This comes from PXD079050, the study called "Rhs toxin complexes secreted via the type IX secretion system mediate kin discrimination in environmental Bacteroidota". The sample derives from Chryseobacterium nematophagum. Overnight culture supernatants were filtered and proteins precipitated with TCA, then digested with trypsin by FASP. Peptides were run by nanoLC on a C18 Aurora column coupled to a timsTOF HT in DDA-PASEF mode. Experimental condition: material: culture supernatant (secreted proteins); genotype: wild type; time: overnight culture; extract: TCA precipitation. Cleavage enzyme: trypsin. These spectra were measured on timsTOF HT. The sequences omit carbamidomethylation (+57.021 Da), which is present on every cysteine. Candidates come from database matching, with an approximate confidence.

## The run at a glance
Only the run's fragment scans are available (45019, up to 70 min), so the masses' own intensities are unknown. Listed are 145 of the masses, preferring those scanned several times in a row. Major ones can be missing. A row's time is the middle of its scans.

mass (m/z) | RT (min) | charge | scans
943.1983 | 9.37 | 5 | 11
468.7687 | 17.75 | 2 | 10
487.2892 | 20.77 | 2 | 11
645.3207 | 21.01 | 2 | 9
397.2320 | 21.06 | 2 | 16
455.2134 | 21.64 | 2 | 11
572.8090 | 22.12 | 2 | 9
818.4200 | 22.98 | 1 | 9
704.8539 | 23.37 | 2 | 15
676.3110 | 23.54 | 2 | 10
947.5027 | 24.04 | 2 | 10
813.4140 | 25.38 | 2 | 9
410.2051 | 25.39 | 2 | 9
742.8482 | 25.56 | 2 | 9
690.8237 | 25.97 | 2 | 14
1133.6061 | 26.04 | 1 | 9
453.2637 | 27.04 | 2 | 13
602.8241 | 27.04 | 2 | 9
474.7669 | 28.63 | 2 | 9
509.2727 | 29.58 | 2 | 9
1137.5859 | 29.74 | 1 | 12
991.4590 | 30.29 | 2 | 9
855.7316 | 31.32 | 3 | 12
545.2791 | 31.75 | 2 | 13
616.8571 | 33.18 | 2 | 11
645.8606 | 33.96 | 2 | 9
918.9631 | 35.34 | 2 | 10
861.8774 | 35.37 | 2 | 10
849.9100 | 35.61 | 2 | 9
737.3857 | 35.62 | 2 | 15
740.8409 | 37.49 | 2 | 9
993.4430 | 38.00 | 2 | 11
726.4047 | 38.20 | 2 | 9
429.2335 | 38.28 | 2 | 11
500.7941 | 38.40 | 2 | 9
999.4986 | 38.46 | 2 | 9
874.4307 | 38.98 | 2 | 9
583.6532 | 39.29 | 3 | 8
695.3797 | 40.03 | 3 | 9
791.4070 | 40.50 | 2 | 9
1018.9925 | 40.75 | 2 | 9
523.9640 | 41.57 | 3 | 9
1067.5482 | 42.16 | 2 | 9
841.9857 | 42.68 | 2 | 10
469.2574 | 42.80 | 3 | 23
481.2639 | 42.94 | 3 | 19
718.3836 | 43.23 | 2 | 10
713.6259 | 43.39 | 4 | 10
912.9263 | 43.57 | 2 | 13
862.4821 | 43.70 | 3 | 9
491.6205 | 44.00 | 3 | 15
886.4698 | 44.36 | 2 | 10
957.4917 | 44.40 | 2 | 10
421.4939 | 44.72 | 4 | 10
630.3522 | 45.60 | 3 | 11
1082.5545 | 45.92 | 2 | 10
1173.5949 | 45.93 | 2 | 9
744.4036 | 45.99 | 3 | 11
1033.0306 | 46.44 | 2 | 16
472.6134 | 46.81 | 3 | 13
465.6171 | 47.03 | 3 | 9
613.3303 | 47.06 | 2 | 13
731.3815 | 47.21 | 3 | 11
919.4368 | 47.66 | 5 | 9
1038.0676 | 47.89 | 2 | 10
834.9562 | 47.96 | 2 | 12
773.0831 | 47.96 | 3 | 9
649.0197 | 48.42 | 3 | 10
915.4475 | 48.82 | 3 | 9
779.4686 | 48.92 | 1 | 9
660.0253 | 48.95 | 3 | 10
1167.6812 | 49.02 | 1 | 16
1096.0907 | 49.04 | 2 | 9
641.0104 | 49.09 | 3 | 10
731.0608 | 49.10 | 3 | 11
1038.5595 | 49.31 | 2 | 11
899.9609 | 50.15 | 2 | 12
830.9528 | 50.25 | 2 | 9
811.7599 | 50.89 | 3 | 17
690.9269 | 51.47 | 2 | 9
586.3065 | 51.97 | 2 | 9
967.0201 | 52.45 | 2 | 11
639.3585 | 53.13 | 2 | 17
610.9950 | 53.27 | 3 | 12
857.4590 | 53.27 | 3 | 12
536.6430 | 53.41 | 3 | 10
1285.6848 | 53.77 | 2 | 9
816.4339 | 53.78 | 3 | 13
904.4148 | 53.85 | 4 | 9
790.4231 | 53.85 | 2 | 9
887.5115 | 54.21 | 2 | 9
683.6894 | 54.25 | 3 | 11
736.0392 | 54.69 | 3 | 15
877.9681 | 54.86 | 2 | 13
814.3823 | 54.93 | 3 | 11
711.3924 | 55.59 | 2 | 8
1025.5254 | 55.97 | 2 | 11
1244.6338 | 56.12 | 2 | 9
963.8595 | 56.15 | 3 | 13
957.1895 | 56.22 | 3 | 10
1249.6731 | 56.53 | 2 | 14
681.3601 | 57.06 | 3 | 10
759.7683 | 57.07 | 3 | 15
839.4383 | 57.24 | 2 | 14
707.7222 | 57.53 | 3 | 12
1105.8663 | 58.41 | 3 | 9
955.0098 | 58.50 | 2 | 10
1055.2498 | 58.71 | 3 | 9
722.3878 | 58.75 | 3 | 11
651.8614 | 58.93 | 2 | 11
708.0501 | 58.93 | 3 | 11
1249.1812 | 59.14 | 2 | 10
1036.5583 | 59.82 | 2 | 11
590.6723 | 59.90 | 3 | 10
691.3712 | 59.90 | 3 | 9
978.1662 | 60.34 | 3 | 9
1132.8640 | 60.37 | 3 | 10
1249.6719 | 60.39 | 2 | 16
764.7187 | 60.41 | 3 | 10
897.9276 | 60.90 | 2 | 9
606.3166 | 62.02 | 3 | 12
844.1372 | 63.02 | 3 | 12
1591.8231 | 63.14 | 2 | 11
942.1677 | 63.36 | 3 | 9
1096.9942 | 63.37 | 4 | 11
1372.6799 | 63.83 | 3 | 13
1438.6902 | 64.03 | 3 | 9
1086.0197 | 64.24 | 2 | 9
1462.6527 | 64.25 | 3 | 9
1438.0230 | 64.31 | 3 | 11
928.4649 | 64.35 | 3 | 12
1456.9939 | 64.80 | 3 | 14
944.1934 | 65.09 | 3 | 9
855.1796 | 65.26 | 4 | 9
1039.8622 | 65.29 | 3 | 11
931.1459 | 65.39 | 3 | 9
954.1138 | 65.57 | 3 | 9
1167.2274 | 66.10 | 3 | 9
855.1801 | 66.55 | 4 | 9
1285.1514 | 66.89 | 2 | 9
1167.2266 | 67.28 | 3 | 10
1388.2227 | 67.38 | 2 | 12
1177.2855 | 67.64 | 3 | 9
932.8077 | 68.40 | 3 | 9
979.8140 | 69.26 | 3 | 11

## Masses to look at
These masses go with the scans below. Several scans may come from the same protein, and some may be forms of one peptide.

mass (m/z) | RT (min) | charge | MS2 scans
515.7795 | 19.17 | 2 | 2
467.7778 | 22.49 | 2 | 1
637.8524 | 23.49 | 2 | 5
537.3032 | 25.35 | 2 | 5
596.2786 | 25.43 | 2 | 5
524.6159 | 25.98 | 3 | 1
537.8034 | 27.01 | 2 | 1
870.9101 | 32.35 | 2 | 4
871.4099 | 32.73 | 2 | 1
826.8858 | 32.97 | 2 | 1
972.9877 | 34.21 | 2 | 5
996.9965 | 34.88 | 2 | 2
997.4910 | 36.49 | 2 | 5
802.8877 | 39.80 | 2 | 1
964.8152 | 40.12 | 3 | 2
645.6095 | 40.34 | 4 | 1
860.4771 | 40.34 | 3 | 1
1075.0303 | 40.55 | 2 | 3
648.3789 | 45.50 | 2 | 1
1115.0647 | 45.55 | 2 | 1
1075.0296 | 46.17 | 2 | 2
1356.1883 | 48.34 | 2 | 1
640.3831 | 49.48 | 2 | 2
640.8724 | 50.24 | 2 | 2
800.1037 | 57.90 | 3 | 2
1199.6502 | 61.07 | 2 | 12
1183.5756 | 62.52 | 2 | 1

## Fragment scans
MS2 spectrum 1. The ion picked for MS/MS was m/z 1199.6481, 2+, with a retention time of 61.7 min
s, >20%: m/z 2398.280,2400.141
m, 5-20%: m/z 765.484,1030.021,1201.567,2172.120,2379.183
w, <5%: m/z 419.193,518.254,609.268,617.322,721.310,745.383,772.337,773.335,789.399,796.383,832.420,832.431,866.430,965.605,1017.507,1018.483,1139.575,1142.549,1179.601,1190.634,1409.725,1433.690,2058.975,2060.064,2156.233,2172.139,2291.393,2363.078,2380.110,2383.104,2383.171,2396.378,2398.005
Explained peaks:
y3: 419.193
y4: 518.254
y5: 617.322
y7: 745.383
b8: 765.484
y8: 832.420
b10: 965.605
y11: 1017.507
y22 2+: 1030.021
prec-H2O 2+: 1190.634
y15: 1433.690
y23: 2172.120
prec: 2398.280
Proposed peptide: LILPTAGVSISDLTGGASGAVVDER [90%]

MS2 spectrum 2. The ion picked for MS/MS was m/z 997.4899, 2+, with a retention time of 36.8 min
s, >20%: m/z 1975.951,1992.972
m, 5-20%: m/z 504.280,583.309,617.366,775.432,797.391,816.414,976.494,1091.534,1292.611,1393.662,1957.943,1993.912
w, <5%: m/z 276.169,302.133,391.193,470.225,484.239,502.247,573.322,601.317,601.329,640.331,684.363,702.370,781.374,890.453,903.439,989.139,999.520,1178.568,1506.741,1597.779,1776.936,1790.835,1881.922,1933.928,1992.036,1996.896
Explained peaks:
y2: 276.169
b3: 302.133
y3: 391.193
b5-H2O: 470.225
y4: 504.280
a6: 573.322
b6-H2O: 583.309
b6: 601.317
y5: 617.366
b7-H2O: 684.363
b7: 702.370
y7: 775.432
y15 2+: 797.391
b8: 816.414
y8: 890.453
b9: 903.439
y10: 1091.534
y11: 1178.568
y12: 1292.611
y13: 1393.662
y14: 1506.741
y17-NH3: 1790.835
Proposed peptide: VSDVSLTNSNSN(deam)GTLIDTR [85%]; VSDVSLTNSN(deam)SNGTLIDTR [15%]

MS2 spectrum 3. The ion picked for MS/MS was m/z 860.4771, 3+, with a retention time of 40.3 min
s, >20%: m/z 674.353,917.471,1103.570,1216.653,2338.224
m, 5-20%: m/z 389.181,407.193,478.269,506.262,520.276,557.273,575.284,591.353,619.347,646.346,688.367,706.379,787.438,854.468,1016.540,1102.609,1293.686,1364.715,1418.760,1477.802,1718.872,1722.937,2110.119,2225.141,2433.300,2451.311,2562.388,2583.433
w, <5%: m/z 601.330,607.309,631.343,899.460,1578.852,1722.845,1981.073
Explained peaks:
b13-NH3 2+: 674.353
prec-H2O 3+: 854.468
y10: 1102.609
b21 2+: 1103.570
b12: 1293.686
b13: 1364.715
b14: 1477.802
b15: 1578.852
y19: 1981.073
y20: 2110.119
y21: 2225.141
y22: 2338.224
b23: 2433.300
y23: 2451.311
Proposed peptide: KIIDESGLNVHSAITLEEAANKVK [90%]
Likely co-fragmented peptide: GVSYVLSVPVNNTSGTK [z=2] - b4 407.193, b5 506.262, y6 607.309, b6 619.347, b7 706.379, y9 917.471, y10 1016.540, y12 1216.653

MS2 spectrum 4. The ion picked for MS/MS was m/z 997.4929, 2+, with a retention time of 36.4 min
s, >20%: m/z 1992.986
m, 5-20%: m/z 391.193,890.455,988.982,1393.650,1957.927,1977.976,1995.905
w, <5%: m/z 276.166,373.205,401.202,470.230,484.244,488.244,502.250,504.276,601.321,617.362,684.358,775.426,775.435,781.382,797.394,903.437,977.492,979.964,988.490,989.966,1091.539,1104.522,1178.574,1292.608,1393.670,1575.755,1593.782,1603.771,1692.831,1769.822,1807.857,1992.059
The same precursor as scan 2 and at about the same time. Shared peaks include scan 2's y5, y7, y8, y10, y11, y12, y13 and y15 2+.
Explained peaks:
y2: 276.166
a4: 373.205
y3: 391.193
b4: 401.202
b5-H2O: 470.230
b5: 488.244
y4: 504.276
b6: 601.321
y5: 617.362
b7-H2O: 684.358
y7: 775.435
y15 2+: 797.394
y8: 890.455
b9: 903.437
y9: 977.492
prec-H2O 2+: 988.490
prec-NH3 2+: 988.982
y10: 1091.539
b11: 1104.522
y11: 1178.574
y12: 1292.608
y13: 1393.650
y15-H2O: 1575.755
y15: 1593.782
b16: 1603.771
y16: 1692.831
y17: 1807.857
Proposed peptide: VSDVSLTNSNSN(deam)GTLIDTR [99%]

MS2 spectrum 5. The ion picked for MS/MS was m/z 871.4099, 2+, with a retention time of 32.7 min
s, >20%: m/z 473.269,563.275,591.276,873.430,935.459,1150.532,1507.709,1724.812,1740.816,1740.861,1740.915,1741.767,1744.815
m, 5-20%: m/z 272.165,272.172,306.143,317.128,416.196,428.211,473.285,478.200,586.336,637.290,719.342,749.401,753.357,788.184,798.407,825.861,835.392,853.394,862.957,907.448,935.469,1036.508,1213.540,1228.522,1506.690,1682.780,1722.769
Explained peaks:
y2: 272.172
b3: 306.143
b5: 478.200
y5: 586.336
b6: 591.276
y6: 749.401
y15 2+: 835.392
y8: 935.459
y9: 1036.508
y10: 1150.532
y14: 1506.690
prec: 1740.816
Proposed peptide: AYADGINTGEYNTVPR at M+1 [80%]; AYADGIN(deam)TGEYNTVPR [5%]

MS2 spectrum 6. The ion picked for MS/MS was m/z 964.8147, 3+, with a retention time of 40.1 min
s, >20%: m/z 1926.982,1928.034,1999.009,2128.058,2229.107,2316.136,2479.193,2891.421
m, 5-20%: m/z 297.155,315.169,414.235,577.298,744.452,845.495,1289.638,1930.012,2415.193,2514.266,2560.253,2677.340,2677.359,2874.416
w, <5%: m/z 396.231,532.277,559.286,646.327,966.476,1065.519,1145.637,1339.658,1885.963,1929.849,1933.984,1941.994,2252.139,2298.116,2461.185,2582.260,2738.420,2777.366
Explained peaks:
b3-H2O: 297.155
b3: 315.169
b4-H2O: 396.231
b4: 414.235
b5-H2O: 559.286
b5: 577.298
b6-H2O: 646.327
y6: 744.452
y7: 845.495
y23 2+: 1289.638
y17: 1941.994
y18: 1999.009
y19: 2128.058
y20: 2229.107
y21-CH4SO: 2252.139
y21-H2O: 2298.116
y21: 2316.136
y22-CH4SO: 2415.193
y22-H2O: 2461.185
y22: 2479.193
y23-CH4SO: 2514.266
y23-H2O: 2560.253
y24: 2677.340
Proposed peptide: NTVVYSTEGGM(ox)DIEHVAEVTPHLIHK [90%]

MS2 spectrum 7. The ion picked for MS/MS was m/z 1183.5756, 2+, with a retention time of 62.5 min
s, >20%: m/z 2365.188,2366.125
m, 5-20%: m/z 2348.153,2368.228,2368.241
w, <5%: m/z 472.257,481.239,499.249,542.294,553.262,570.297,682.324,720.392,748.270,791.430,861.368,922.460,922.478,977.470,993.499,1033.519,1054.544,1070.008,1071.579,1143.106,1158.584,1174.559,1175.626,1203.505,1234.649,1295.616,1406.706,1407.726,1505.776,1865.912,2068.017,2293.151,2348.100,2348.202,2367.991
Explained peaks:
b5-H2O: 481.239
b5: 499.249
a6: 542.294
b6-NH3: 553.262
b6: 570.297
y6: 720.392
y7: 791.430
b8: 861.368
y8: 922.478
y9: 993.499
prec-H2O 2+: 1174.559
b12: 1203.505
y12: 1234.649
y14: 1406.706
y15: 1505.776
prec: 2366.125
Proposed peptide: LDGNVACMVN(deam)GAGLAMATMDIIK [85%]

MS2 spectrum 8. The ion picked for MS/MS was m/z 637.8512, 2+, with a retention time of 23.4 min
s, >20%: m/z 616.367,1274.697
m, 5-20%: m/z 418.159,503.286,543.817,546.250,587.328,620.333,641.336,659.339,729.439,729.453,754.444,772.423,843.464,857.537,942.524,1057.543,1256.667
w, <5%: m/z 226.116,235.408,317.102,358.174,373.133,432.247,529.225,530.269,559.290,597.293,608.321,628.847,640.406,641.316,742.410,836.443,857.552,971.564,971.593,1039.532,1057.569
Explained peaks:
int DNK: 358.174
b4: 418.159
y4: 432.247
y5: 503.286
b5-NH3: 529.225
y10 2+: 543.817
b5: 546.250
y11 2+: 587.328
y6: 616.367
prec-H2O 2+: 628.847
b6-H2O: 641.316
b6: 659.339
y7: 729.453
b7: 772.423
b8: 843.464
y8: 857.552
b9: 942.524
y9: 971.593
b10-H2O: 1039.532
b10: 1057.543
prec: 1274.697
Proposed peptide: TSDNKIIAVDAK [99%]

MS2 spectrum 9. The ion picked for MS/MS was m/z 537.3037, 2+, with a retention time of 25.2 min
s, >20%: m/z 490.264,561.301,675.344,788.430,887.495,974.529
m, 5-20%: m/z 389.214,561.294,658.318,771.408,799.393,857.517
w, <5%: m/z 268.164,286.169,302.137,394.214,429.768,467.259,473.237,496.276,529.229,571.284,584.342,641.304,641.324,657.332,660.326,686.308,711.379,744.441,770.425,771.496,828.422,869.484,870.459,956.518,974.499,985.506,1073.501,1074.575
Explained peaks:
b3-H2O: 268.164
y4: 389.214
y5-NH3: 473.237
y5: 490.264
b5-NH3: 496.276
y6: 561.301
b6: 584.342
y7-H2O: 657.332
y7-NH3: 658.318
y7: 675.344
y8-H2O: 770.425
y8-NH3: 771.408
y8: 788.430
y9-H2O: 869.484
y9: 887.495
y10-H2O: 956.518
y10: 974.529
Proposed peptide: VSVLNATGNAK [99%]

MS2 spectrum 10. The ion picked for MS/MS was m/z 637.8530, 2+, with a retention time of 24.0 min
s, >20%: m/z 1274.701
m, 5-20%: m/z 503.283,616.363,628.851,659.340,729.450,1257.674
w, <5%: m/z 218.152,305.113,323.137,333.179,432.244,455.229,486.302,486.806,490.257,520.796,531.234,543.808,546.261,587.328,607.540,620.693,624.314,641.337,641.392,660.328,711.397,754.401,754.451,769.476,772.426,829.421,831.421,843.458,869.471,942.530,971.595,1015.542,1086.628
The same precursor as scan 8. The peaks in common include scan 8's b9, y4, y5, y6, y7, y9, y10 2+ and y11 2+.
Explained peaks:
y2: 218.152
y3: 333.179
y4: 432.244
y9 2+: 486.302
y9 2+ isotope: 486.806
y5: 503.283
y10 2+: 543.808
b5: 546.261
y11 2+: 587.328
y6: 616.363
prec-H2O 2+: 628.851
b6-H2O: 641.337
b6: 659.340
y7: 729.450
b7-H2O: 754.401
b7: 772.426
b8: 843.458
b9: 942.530
y9: 971.595
y10: 1086.628
prec: 1274.701
Proposed peptide: TSDNKIIAVDAK [99%]

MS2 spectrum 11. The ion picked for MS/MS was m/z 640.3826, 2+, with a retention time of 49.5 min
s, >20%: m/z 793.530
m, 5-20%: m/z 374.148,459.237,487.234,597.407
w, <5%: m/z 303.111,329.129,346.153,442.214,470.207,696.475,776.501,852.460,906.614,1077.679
Explained peaks:
int MGN: 303.111
a4: 346.153
b4: 374.148
a5: 459.237
b5-NH3: 470.207
b5: 487.234
y5: 597.407
y6: 696.475
y7-NH3: 776.501
y7: 793.530
y8: 906.614
y10: 1077.679
Proposed peptide: AMGNIPVPIIVR [90%]

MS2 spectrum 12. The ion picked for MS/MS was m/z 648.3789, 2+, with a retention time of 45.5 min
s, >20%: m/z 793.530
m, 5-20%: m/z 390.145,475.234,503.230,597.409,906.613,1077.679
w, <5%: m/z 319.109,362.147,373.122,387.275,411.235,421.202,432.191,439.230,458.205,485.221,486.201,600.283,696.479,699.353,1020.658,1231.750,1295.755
Against scan 11, this peptide measures about 15.99 Da heavier. The peaks in common include scan 11's y5, y6, y7, y8 and y10. Moved by the same mass: scan 11's b4 to 390.145, b5 to 503.230.
Explained peaks:
int M(ox)GN: 319.109
b4-NH3: 373.122
y3: 387.275
b4: 390.145
int M(ox)GNI: 432.191
b5-CH4SO: 439.230
a5: 475.234
b5-H2O: 485.221
b5-NH3: 486.201
b5: 503.230
y5: 597.409
b6: 600.283
y6: 696.479
b7: 699.353
y7: 793.530
y8: 906.613
y9: 1020.658
y10: 1077.679
prec: 1295.755
Proposed peptide: AM(ox)GNIPVPIIVR [99%]

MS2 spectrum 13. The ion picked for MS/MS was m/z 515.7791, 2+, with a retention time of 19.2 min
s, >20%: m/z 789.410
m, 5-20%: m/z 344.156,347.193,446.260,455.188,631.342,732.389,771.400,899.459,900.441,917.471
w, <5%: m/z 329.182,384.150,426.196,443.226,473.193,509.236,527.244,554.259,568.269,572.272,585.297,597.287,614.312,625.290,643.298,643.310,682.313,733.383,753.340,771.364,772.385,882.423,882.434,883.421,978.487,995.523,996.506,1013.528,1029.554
Explained peaks:
y3-H2O: 329.182
int GTNA: 344.156
y3: 347.193
y4: 446.260
b6-NH3: 568.269
b6: 585.297
y6-NH3: 614.312
y6: 631.342
y7: 732.389
y8-H2O: 771.400
y8-NH3: 772.385
y8: 789.410
y9-H2O: 899.459
y9-NH3: 900.441
y9: 917.471
Proposed peptide: LQGTNAVEAK [99%]

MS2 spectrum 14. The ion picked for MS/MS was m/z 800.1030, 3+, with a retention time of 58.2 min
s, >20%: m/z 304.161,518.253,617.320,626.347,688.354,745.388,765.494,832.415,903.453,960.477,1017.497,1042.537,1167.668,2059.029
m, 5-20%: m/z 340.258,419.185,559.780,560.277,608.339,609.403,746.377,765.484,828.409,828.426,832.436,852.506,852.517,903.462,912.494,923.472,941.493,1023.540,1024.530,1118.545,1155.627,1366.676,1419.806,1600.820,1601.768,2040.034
Same neutral mass as scan 1, at another charge, but 4 min earlier. Shared peaks include that scan's b8, y3, y4, y5, y7, y8 and y11.
Explained peaks:
y2: 304.161
b3: 340.258
y3: 419.185
y4: 518.253
y12 2+: 559.780
y12 2+ isotope: 560.277
b6: 609.403
y5: 617.320
y6: 688.354
y7: 745.388
b8: 765.484
y8: 832.415
b9: 852.517
y9: 903.453
y10: 960.477
y11: 1017.497
y12: 1118.545
b12: 1167.668
y22: 2059.029
Proposed peptide: LILPTAGVSISDLTGGASGAVVDER [99%]

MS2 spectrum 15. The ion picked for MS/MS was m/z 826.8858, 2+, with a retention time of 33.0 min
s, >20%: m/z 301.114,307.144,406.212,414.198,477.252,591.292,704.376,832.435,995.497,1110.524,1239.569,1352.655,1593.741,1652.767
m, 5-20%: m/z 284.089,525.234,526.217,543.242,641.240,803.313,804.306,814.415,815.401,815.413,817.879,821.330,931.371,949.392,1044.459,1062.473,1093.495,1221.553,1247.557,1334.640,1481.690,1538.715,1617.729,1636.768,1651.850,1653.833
Explained peaks:
b3-NH3: 284.089
b3: 301.114
y2: 307.144
y3: 406.212
b4: 414.198
y4: 477.252
b5-H2O: 525.234
b5-NH3: 526.217
b5: 543.242
y5: 591.292
b6-NH3: 641.240
y6: 704.376
b7-H2O: 803.313
b7-NH3: 804.306
y7-NH3: 815.413
prec-H2O 2+: 817.879
b7: 821.330
y7: 832.435
b8-H2O: 931.371
b8: 949.392
y8: 995.497
b9-H2O: 1044.459
b9: 1062.473
y9-NH3: 1093.495
y9: 1110.524
y10-H2O: 1221.553
y10: 1239.569
b11: 1247.557
y11-H2O: 1334.640
y11: 1352.655
y12: 1481.690
y13: 1538.715
prec: 1652.767
Proposed peptide: NGEIEDYQLNAVCK [99%]

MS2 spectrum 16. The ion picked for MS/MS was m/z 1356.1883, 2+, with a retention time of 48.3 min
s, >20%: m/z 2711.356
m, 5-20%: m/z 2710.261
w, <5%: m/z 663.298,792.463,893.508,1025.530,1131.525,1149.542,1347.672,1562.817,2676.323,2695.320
Explained peaks:
b6: 663.298
y7: 792.463
y8: 893.508
b11-H2O: 1131.525
b11: 1149.542
prec-NH3 2+: 1347.672
y15: 1562.817
prec: 2711.356
Proposed peptide: FESGEITTANVPNNATTATLNFSLAK [60%]

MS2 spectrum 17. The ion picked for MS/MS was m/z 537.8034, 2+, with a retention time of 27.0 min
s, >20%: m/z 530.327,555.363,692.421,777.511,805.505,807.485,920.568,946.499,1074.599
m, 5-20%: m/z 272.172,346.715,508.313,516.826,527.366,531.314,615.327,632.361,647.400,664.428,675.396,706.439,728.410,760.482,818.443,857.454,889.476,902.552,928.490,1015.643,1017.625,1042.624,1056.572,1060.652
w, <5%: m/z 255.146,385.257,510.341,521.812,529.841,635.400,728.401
Explained peaks:
y5: 531.314
b6: 615.327
y6: 632.361
b7: 728.410
y7: 818.443
b8: 857.454
y8: 889.476
b9: 928.490
y9: 946.499
prec: 1074.599
Proposed peptide: KGAWTALEAK [90%]

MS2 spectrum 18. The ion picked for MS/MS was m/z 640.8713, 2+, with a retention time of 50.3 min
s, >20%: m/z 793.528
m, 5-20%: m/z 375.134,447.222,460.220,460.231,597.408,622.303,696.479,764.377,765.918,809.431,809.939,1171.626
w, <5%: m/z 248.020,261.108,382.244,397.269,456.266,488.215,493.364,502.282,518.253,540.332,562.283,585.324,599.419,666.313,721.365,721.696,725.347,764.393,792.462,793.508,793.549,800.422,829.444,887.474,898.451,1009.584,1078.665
Compared with scan 11, this peptide measures about 0.98 Da heavier. Recurring here: that scan's y5, y6 and y7. Moved by the same mass: that scan's b4 to 375.134, b5 to 488.215, y10 to 1078.665.
Explained peaks:
b4: 375.134
y7 2+: 397.269
a5: 460.220
b5: 488.215
y5: 597.408
y6: 696.479
y7: 793.528
y10: 1078.665
Proposed peptide: AMGN(deam)IPVPIIVR [75%]

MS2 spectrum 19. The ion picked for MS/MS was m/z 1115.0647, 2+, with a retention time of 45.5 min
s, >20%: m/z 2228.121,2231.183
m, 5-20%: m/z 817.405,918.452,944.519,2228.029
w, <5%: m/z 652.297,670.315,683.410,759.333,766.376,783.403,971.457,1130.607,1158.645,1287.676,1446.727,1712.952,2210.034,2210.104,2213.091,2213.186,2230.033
Explained peaks:
b6: 670.315
b7-NH3: 766.376
b7: 783.403
y8: 817.405
y9: 918.452
b9: 971.457
y11: 1130.607
y14: 1446.727
Proposed peptide: ENAQNIIGMQLVTPQTSAEGK [90%]

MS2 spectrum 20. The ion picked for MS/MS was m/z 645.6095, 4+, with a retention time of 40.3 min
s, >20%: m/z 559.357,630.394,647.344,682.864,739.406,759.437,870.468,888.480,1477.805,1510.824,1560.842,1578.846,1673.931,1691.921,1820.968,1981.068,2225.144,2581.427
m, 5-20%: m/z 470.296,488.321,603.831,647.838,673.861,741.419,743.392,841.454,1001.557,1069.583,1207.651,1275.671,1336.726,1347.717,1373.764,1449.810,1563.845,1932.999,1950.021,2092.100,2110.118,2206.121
The same neutral mass as scan 3, in a different charge state and at about the same time. Recurring here: that scan's b14, b15, y19, y20 and y21.
Explained peaks:
b4: 470.296
y4: 488.321
y5: 559.357
b11 2+: 603.831
y6: 630.394
b12 2+: 647.344
b13-H2O 2+: 673.861
b13 2+: 682.864
b14 2+: 739.406
y7-H2O: 741.419
b7: 743.392
y7: 759.437
y8-H2O: 870.468
y8: 888.480
y9: 1001.557
b10: 1069.583
b12-H2O: 1275.671
y13: 1373.764
a14: 1449.810
b14: 1477.805
y14: 1510.824
b15-H2O: 1560.842
b15: 1578.846
b16-H2O: 1673.931
b16: 1691.921
b17: 1820.968
b18-NH3: 1932.999
b18: 1950.021
y19: 1981.068
b20: 2092.100
y20: 2110.118
b21: 2206.121
y21: 2225.144
Proposed peptide: KIIDESGLNVHSAITLEEAANKVK [99%]

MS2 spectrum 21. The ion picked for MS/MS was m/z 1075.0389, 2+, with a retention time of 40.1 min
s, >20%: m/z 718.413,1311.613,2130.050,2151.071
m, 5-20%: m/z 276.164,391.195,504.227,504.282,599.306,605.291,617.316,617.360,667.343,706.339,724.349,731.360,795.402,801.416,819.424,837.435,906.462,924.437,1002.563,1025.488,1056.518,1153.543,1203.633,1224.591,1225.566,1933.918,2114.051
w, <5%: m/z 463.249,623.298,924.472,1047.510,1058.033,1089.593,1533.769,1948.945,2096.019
Explained peaks:
y2: 276.164
y3: 391.195
b5: 504.227
y4: 504.282
b6-H2O: 599.306
b6: 617.316
y5: 617.360
y6: 718.413
b7: 731.360
y9: 1002.563
y10: 1089.593
y11: 1203.633
y18: 1948.945
Proposed peptide: LSDTSINNTNSGNLTLIDTR [99%]
Likely co-fragmented peptide: LTSGTYTLSAQTEQGFQSTK [z=2] - y4 463.249, y6 667.343, b7 724.349, y7 795.402, b8 837.435, b9 924.472, y9 1025.488, y11 1224.591, y12 1311.613, y18 1933.918

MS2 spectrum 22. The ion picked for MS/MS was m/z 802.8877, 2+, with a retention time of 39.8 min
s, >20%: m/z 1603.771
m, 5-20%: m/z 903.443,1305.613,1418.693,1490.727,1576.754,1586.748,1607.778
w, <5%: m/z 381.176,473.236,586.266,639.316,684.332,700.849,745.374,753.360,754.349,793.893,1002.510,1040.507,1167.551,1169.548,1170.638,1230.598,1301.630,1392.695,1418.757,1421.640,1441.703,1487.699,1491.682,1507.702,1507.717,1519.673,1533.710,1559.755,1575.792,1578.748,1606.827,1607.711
Explained peaks:
b6-NH3: 586.266
y14 2+: 700.849
prec-H2O 2+: 793.893
y9: 903.443
y10: 1002.510
b12-H2O: 1169.548
y12: 1230.598
y13: 1301.630
Proposed peptide: GFVANNVDEAVAAAEK [90%]

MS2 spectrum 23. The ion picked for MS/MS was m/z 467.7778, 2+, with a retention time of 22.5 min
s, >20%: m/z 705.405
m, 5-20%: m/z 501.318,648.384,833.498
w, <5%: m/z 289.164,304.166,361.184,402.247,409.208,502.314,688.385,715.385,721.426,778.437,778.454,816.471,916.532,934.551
Explained peaks:
y2: 289.164
int GFV: 304.166
y3: 402.247
y4: 501.318
y5: 648.384
y6-NH3: 688.385
y6: 705.405
y7-NH3: 816.471
y7: 833.498
prec: 934.551
Proposed peptide: TKGFVINR [70%]; TKGFVLNR [30%]

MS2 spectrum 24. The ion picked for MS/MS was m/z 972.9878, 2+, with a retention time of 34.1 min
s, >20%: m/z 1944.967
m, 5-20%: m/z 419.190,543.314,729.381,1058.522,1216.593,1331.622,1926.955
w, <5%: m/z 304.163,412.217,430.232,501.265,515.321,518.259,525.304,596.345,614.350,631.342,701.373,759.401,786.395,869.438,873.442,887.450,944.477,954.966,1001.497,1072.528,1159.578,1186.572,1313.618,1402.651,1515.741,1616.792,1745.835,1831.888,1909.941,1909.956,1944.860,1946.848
Explained peaks:
y2: 304.163
b5-H2O: 412.217
y3: 419.190
b5: 430.232
a6: 515.321
y4: 518.259
b6-H2O: 525.304
b6: 543.314
b7-H2O: 596.345
b7: 614.350
y5: 631.342
b8: 729.381
y7: 759.401
b9: 786.395
b10-H2O: 869.438
y8: 873.442
b10: 887.450
b11: 944.477
b12: 1001.497
y11: 1058.522
b13: 1072.528
y12: 1159.578
b14: 1186.572
y13: 1216.593
y14-H2O: 1313.618
y14: 1331.622
y15: 1402.651
y16: 1515.741
y17: 1616.792
y20: 1831.888
prec: 1944.967
Proposed peptide: ISGATLADGTGGANGALVDER [99%]

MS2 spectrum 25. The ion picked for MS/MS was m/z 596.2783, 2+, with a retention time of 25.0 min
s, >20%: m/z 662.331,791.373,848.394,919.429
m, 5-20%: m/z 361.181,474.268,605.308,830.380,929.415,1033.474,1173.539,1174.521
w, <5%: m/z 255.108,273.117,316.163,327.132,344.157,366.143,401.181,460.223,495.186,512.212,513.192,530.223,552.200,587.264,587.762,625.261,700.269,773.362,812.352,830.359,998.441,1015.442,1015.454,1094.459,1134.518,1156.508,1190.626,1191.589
Explained peaks:
b3: 401.181
prec-H2O 2+: 587.264
prec-NH3 2+: 587.762
y6-H2O: 773.362
y6: 791.373
b6-H2O: 812.352
b6: 830.359
Proposed peptide: (ac)-MNLHEYQSK [70%]; (ac)-MNLEHYQSK [15%]

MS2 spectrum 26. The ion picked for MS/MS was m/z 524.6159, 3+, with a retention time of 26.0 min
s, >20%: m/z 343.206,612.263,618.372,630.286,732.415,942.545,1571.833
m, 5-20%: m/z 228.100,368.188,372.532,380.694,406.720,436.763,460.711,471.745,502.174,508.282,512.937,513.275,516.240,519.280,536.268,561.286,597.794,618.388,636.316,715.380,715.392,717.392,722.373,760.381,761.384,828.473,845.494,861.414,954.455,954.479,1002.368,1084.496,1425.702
Explained peaks:
y3: 343.206
b5: 516.240
b6-H2O: 612.263
y5: 618.372
b6: 630.286
y6-NH3: 715.392
y13 2+: 722.373
y6: 732.415
y7-NH3: 828.473
y7: 845.494
y8: 942.545
b9: 954.455
b10-NH3: 1084.496
y13-H2O: 1425.702
prec: 1571.833
Proposed peptide: KDGTNNPLNFKPAR [99%]

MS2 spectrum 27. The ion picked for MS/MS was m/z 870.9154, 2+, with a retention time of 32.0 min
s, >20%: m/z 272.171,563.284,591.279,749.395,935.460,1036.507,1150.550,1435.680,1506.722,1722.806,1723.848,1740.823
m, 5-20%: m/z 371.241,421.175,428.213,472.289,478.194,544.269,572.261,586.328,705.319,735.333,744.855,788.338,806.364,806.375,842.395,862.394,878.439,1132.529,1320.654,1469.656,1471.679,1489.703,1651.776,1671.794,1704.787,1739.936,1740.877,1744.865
Explained peaks:
y2: 272.171
y3: 371.241
b4: 421.175
y4: 472.289
b5: 478.194
a6: 563.284
y5: 586.328
b6: 591.279
b7: 705.319
y14-H2O 2+: 744.855
y6: 749.395
b8: 806.364
prec-NH3 2+: 862.394
y7: 878.439
y8: 935.460
y9: 1036.507
y10: 1150.550
y12: 1320.654
y13: 1435.680
b14: 1469.656
y14-NH3: 1489.703
y14: 1506.722
y15-H2O: 1651.776
prec: 1740.823
Proposed peptide: AYADGINTGEYNTVPR [99%]

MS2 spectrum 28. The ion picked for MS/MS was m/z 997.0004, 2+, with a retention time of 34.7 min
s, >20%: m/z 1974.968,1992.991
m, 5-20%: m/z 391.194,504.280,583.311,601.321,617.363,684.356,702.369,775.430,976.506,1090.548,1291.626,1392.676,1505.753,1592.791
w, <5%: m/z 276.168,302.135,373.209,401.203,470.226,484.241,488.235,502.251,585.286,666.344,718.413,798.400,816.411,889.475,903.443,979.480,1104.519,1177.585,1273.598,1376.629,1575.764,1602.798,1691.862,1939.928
Against scan 2, this peptide measures about 0.98 Da lighter. Recurring here: that scan's b7, b8, b9, y2, y3, y4, y5 and y7. Moved by the same mass: scan 2's y8 to 889.475, y10 to 1090.548, y11 to 1177.585, y12 to 1291.626, y13 to 1392.676.
Explained peaks:
y2: 276.168
b3: 302.135
a4: 373.209
y3: 391.194
b4: 401.203
b5-H2O: 470.226
b5: 488.235
y4: 504.280
b6-H2O: 583.311
b6: 601.321
y5: 617.363
b7-H2O: 684.356
b7: 702.369
y6: 718.413
y7: 775.430
b8-H2O: 798.400
b8: 816.411
y8: 889.475
b9: 903.443
y9: 976.506
y10: 1090.548
b11: 1104.519
y11: 1177.585
y12: 1291.626
b14: 1376.629
y13: 1392.676
y14: 1505.753
y15-NH3: 1575.764
y15: 1592.791
b16: 1602.798
y16: 1691.862
prec: 1992.991
Proposed peptide: VSDVSLTNSNSNGTLIDTR [99%]

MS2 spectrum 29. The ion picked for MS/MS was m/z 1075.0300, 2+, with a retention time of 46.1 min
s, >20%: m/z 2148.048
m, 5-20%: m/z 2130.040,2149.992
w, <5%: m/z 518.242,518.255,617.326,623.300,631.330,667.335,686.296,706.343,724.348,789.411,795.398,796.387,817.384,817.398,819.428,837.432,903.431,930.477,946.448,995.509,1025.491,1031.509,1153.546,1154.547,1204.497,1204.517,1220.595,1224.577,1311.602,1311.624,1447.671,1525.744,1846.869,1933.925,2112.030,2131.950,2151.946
Explained peaks:
b6: 623.300
y6: 667.335
b7-H2O: 706.343
b7: 724.348
y7: 795.398
b8-H2O: 819.428
b8: 837.432
b10: 995.509
y9: 1025.491
y10: 1153.546
y10 isotope: 1154.547
y11: 1224.577
y12: 1311.624
y14: 1525.744
y17: 1846.869
y18: 1933.925
prec: 2148.048
Proposed peptide: LTSGTYTLSAQTEQGFQSTK at M+1 [90%]

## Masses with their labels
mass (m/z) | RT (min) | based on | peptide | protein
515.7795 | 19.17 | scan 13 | LQGTNAVEAK | sucC
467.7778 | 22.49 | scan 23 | TKGFVINR (I or L uncertain) | GEVED domain-containing protein (A0A3M7L7G9)
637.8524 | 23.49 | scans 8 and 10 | TSDNKIIAVDAK | sucC
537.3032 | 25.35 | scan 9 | VSVLNATGNAK | GEVED domain-containing protein (A0A3M7L7G9)
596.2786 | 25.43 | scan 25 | (ac)-MNLHEYQSK (uncertain) | sucC, if the peptide is right
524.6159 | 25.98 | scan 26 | KDGTNNPLNFKPAR | GEVED domain-containing protein (A0A3M7L7G9)
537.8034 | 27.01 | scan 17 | KGAWTALEAK | GEVED domain-containing protein (A0A3M7L7G9)
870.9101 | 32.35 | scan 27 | AYADGINTGEYNTVPR | GEVED domain-containing protein (A0A3M7L7G9)
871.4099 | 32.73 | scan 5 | AYADGINTGEYNTVPR at M+1 (uncertain) | GEVED domain-containing protein (A0A3M7L7G9)
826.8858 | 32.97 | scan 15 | NGEIEDYQLNAVCK | GEVED domain-containing protein (A0A3M7L7G9)
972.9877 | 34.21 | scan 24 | ISGATLADGTGGANGALVDER | GEVED domain-containing protein (A0A3M7L7G9)
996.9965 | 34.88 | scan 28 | VSDVSLTNSNSNGTLIDTR | GEVED domain-containing protein (A0A3M7L7G9)
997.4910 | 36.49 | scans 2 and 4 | VSDVSLTNSNSN(deam)GTLIDTR | GEVED domain-containing protein (A0A3M7L7G9)
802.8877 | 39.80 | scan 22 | GFVANNVDEAVAAAEK | sucC
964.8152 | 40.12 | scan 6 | NTVVYSTEGGM(ox)DIEHVAEVTPHLIHK | sucC
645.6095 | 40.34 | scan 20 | KIIDESGLNVHSAITLEEAANKVK | sucC
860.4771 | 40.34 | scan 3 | KIIDESGLNVHSAITLEEAANKVK | sucC
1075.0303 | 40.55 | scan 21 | LSDTSINNTNSGNLTLIDTR | GEVED domain-containing protein (A0A3M7L7G9)
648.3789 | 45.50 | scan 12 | AM(ox)GNIPVPIIVR | sucC
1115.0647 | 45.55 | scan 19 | ENAQNIIGMQLVTPQTSAEGK | sucC
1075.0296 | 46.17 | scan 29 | LTSGTYTLSAQTEQGFQSTK at M+1 | T9SS C-terminal target domain-containing protein (A0A3M7L6I6)
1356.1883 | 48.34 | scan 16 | FESGEITTANVPNNATTATLNFSLAK (uncertain) | GEVED domain-containing protein (A0A3M7L7G9), if the peptide is right
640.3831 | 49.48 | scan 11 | AMGNIPVPIIVR | sucC
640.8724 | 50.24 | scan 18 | AMGN(deam)IPVPIIVR (uncertain) | sucC, if the peptide is right
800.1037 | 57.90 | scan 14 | LILPTAGVSISDLTGGASGAVVDER | GEVED domain-containing protein (A0A3M7L7G9)
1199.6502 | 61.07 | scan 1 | LILPTAGVSISDLTGGASGAVVDER | GEVED domain-containing protein (A0A3M7L7G9)
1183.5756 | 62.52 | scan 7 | LDGNVACMVN(deam)GAGLAMATMDIIK | sucC

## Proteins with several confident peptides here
- Scans 1, 2, 4, 5, 9, 14, 15, 17, 21, 23, 24, 26, 27 and 28: 10 peptides of GEVED domain-containing protein (D1632_14010, A0A3M7L7G9). These scans cover residues 210-234, 408-426, 461-474, 794-813, 918-928, 1180-1200, 1395-1424 and 1893-1910 of its 1961 residues. Scan 16 may belong here too.
- Scans 3, 6, 7, 8, 10, 11, 12, 13, 19, 20 and 22: 8 peptides of Succinate--CoA ligase [ADP-forming] subunit beta (sucC, A0A3M7L5H1). These scans cover residues 22-37, 75-95, 130-155, 213-224, 264-286 and 347-392 of its 396 residues. Scans 18 and 25 may belong here too.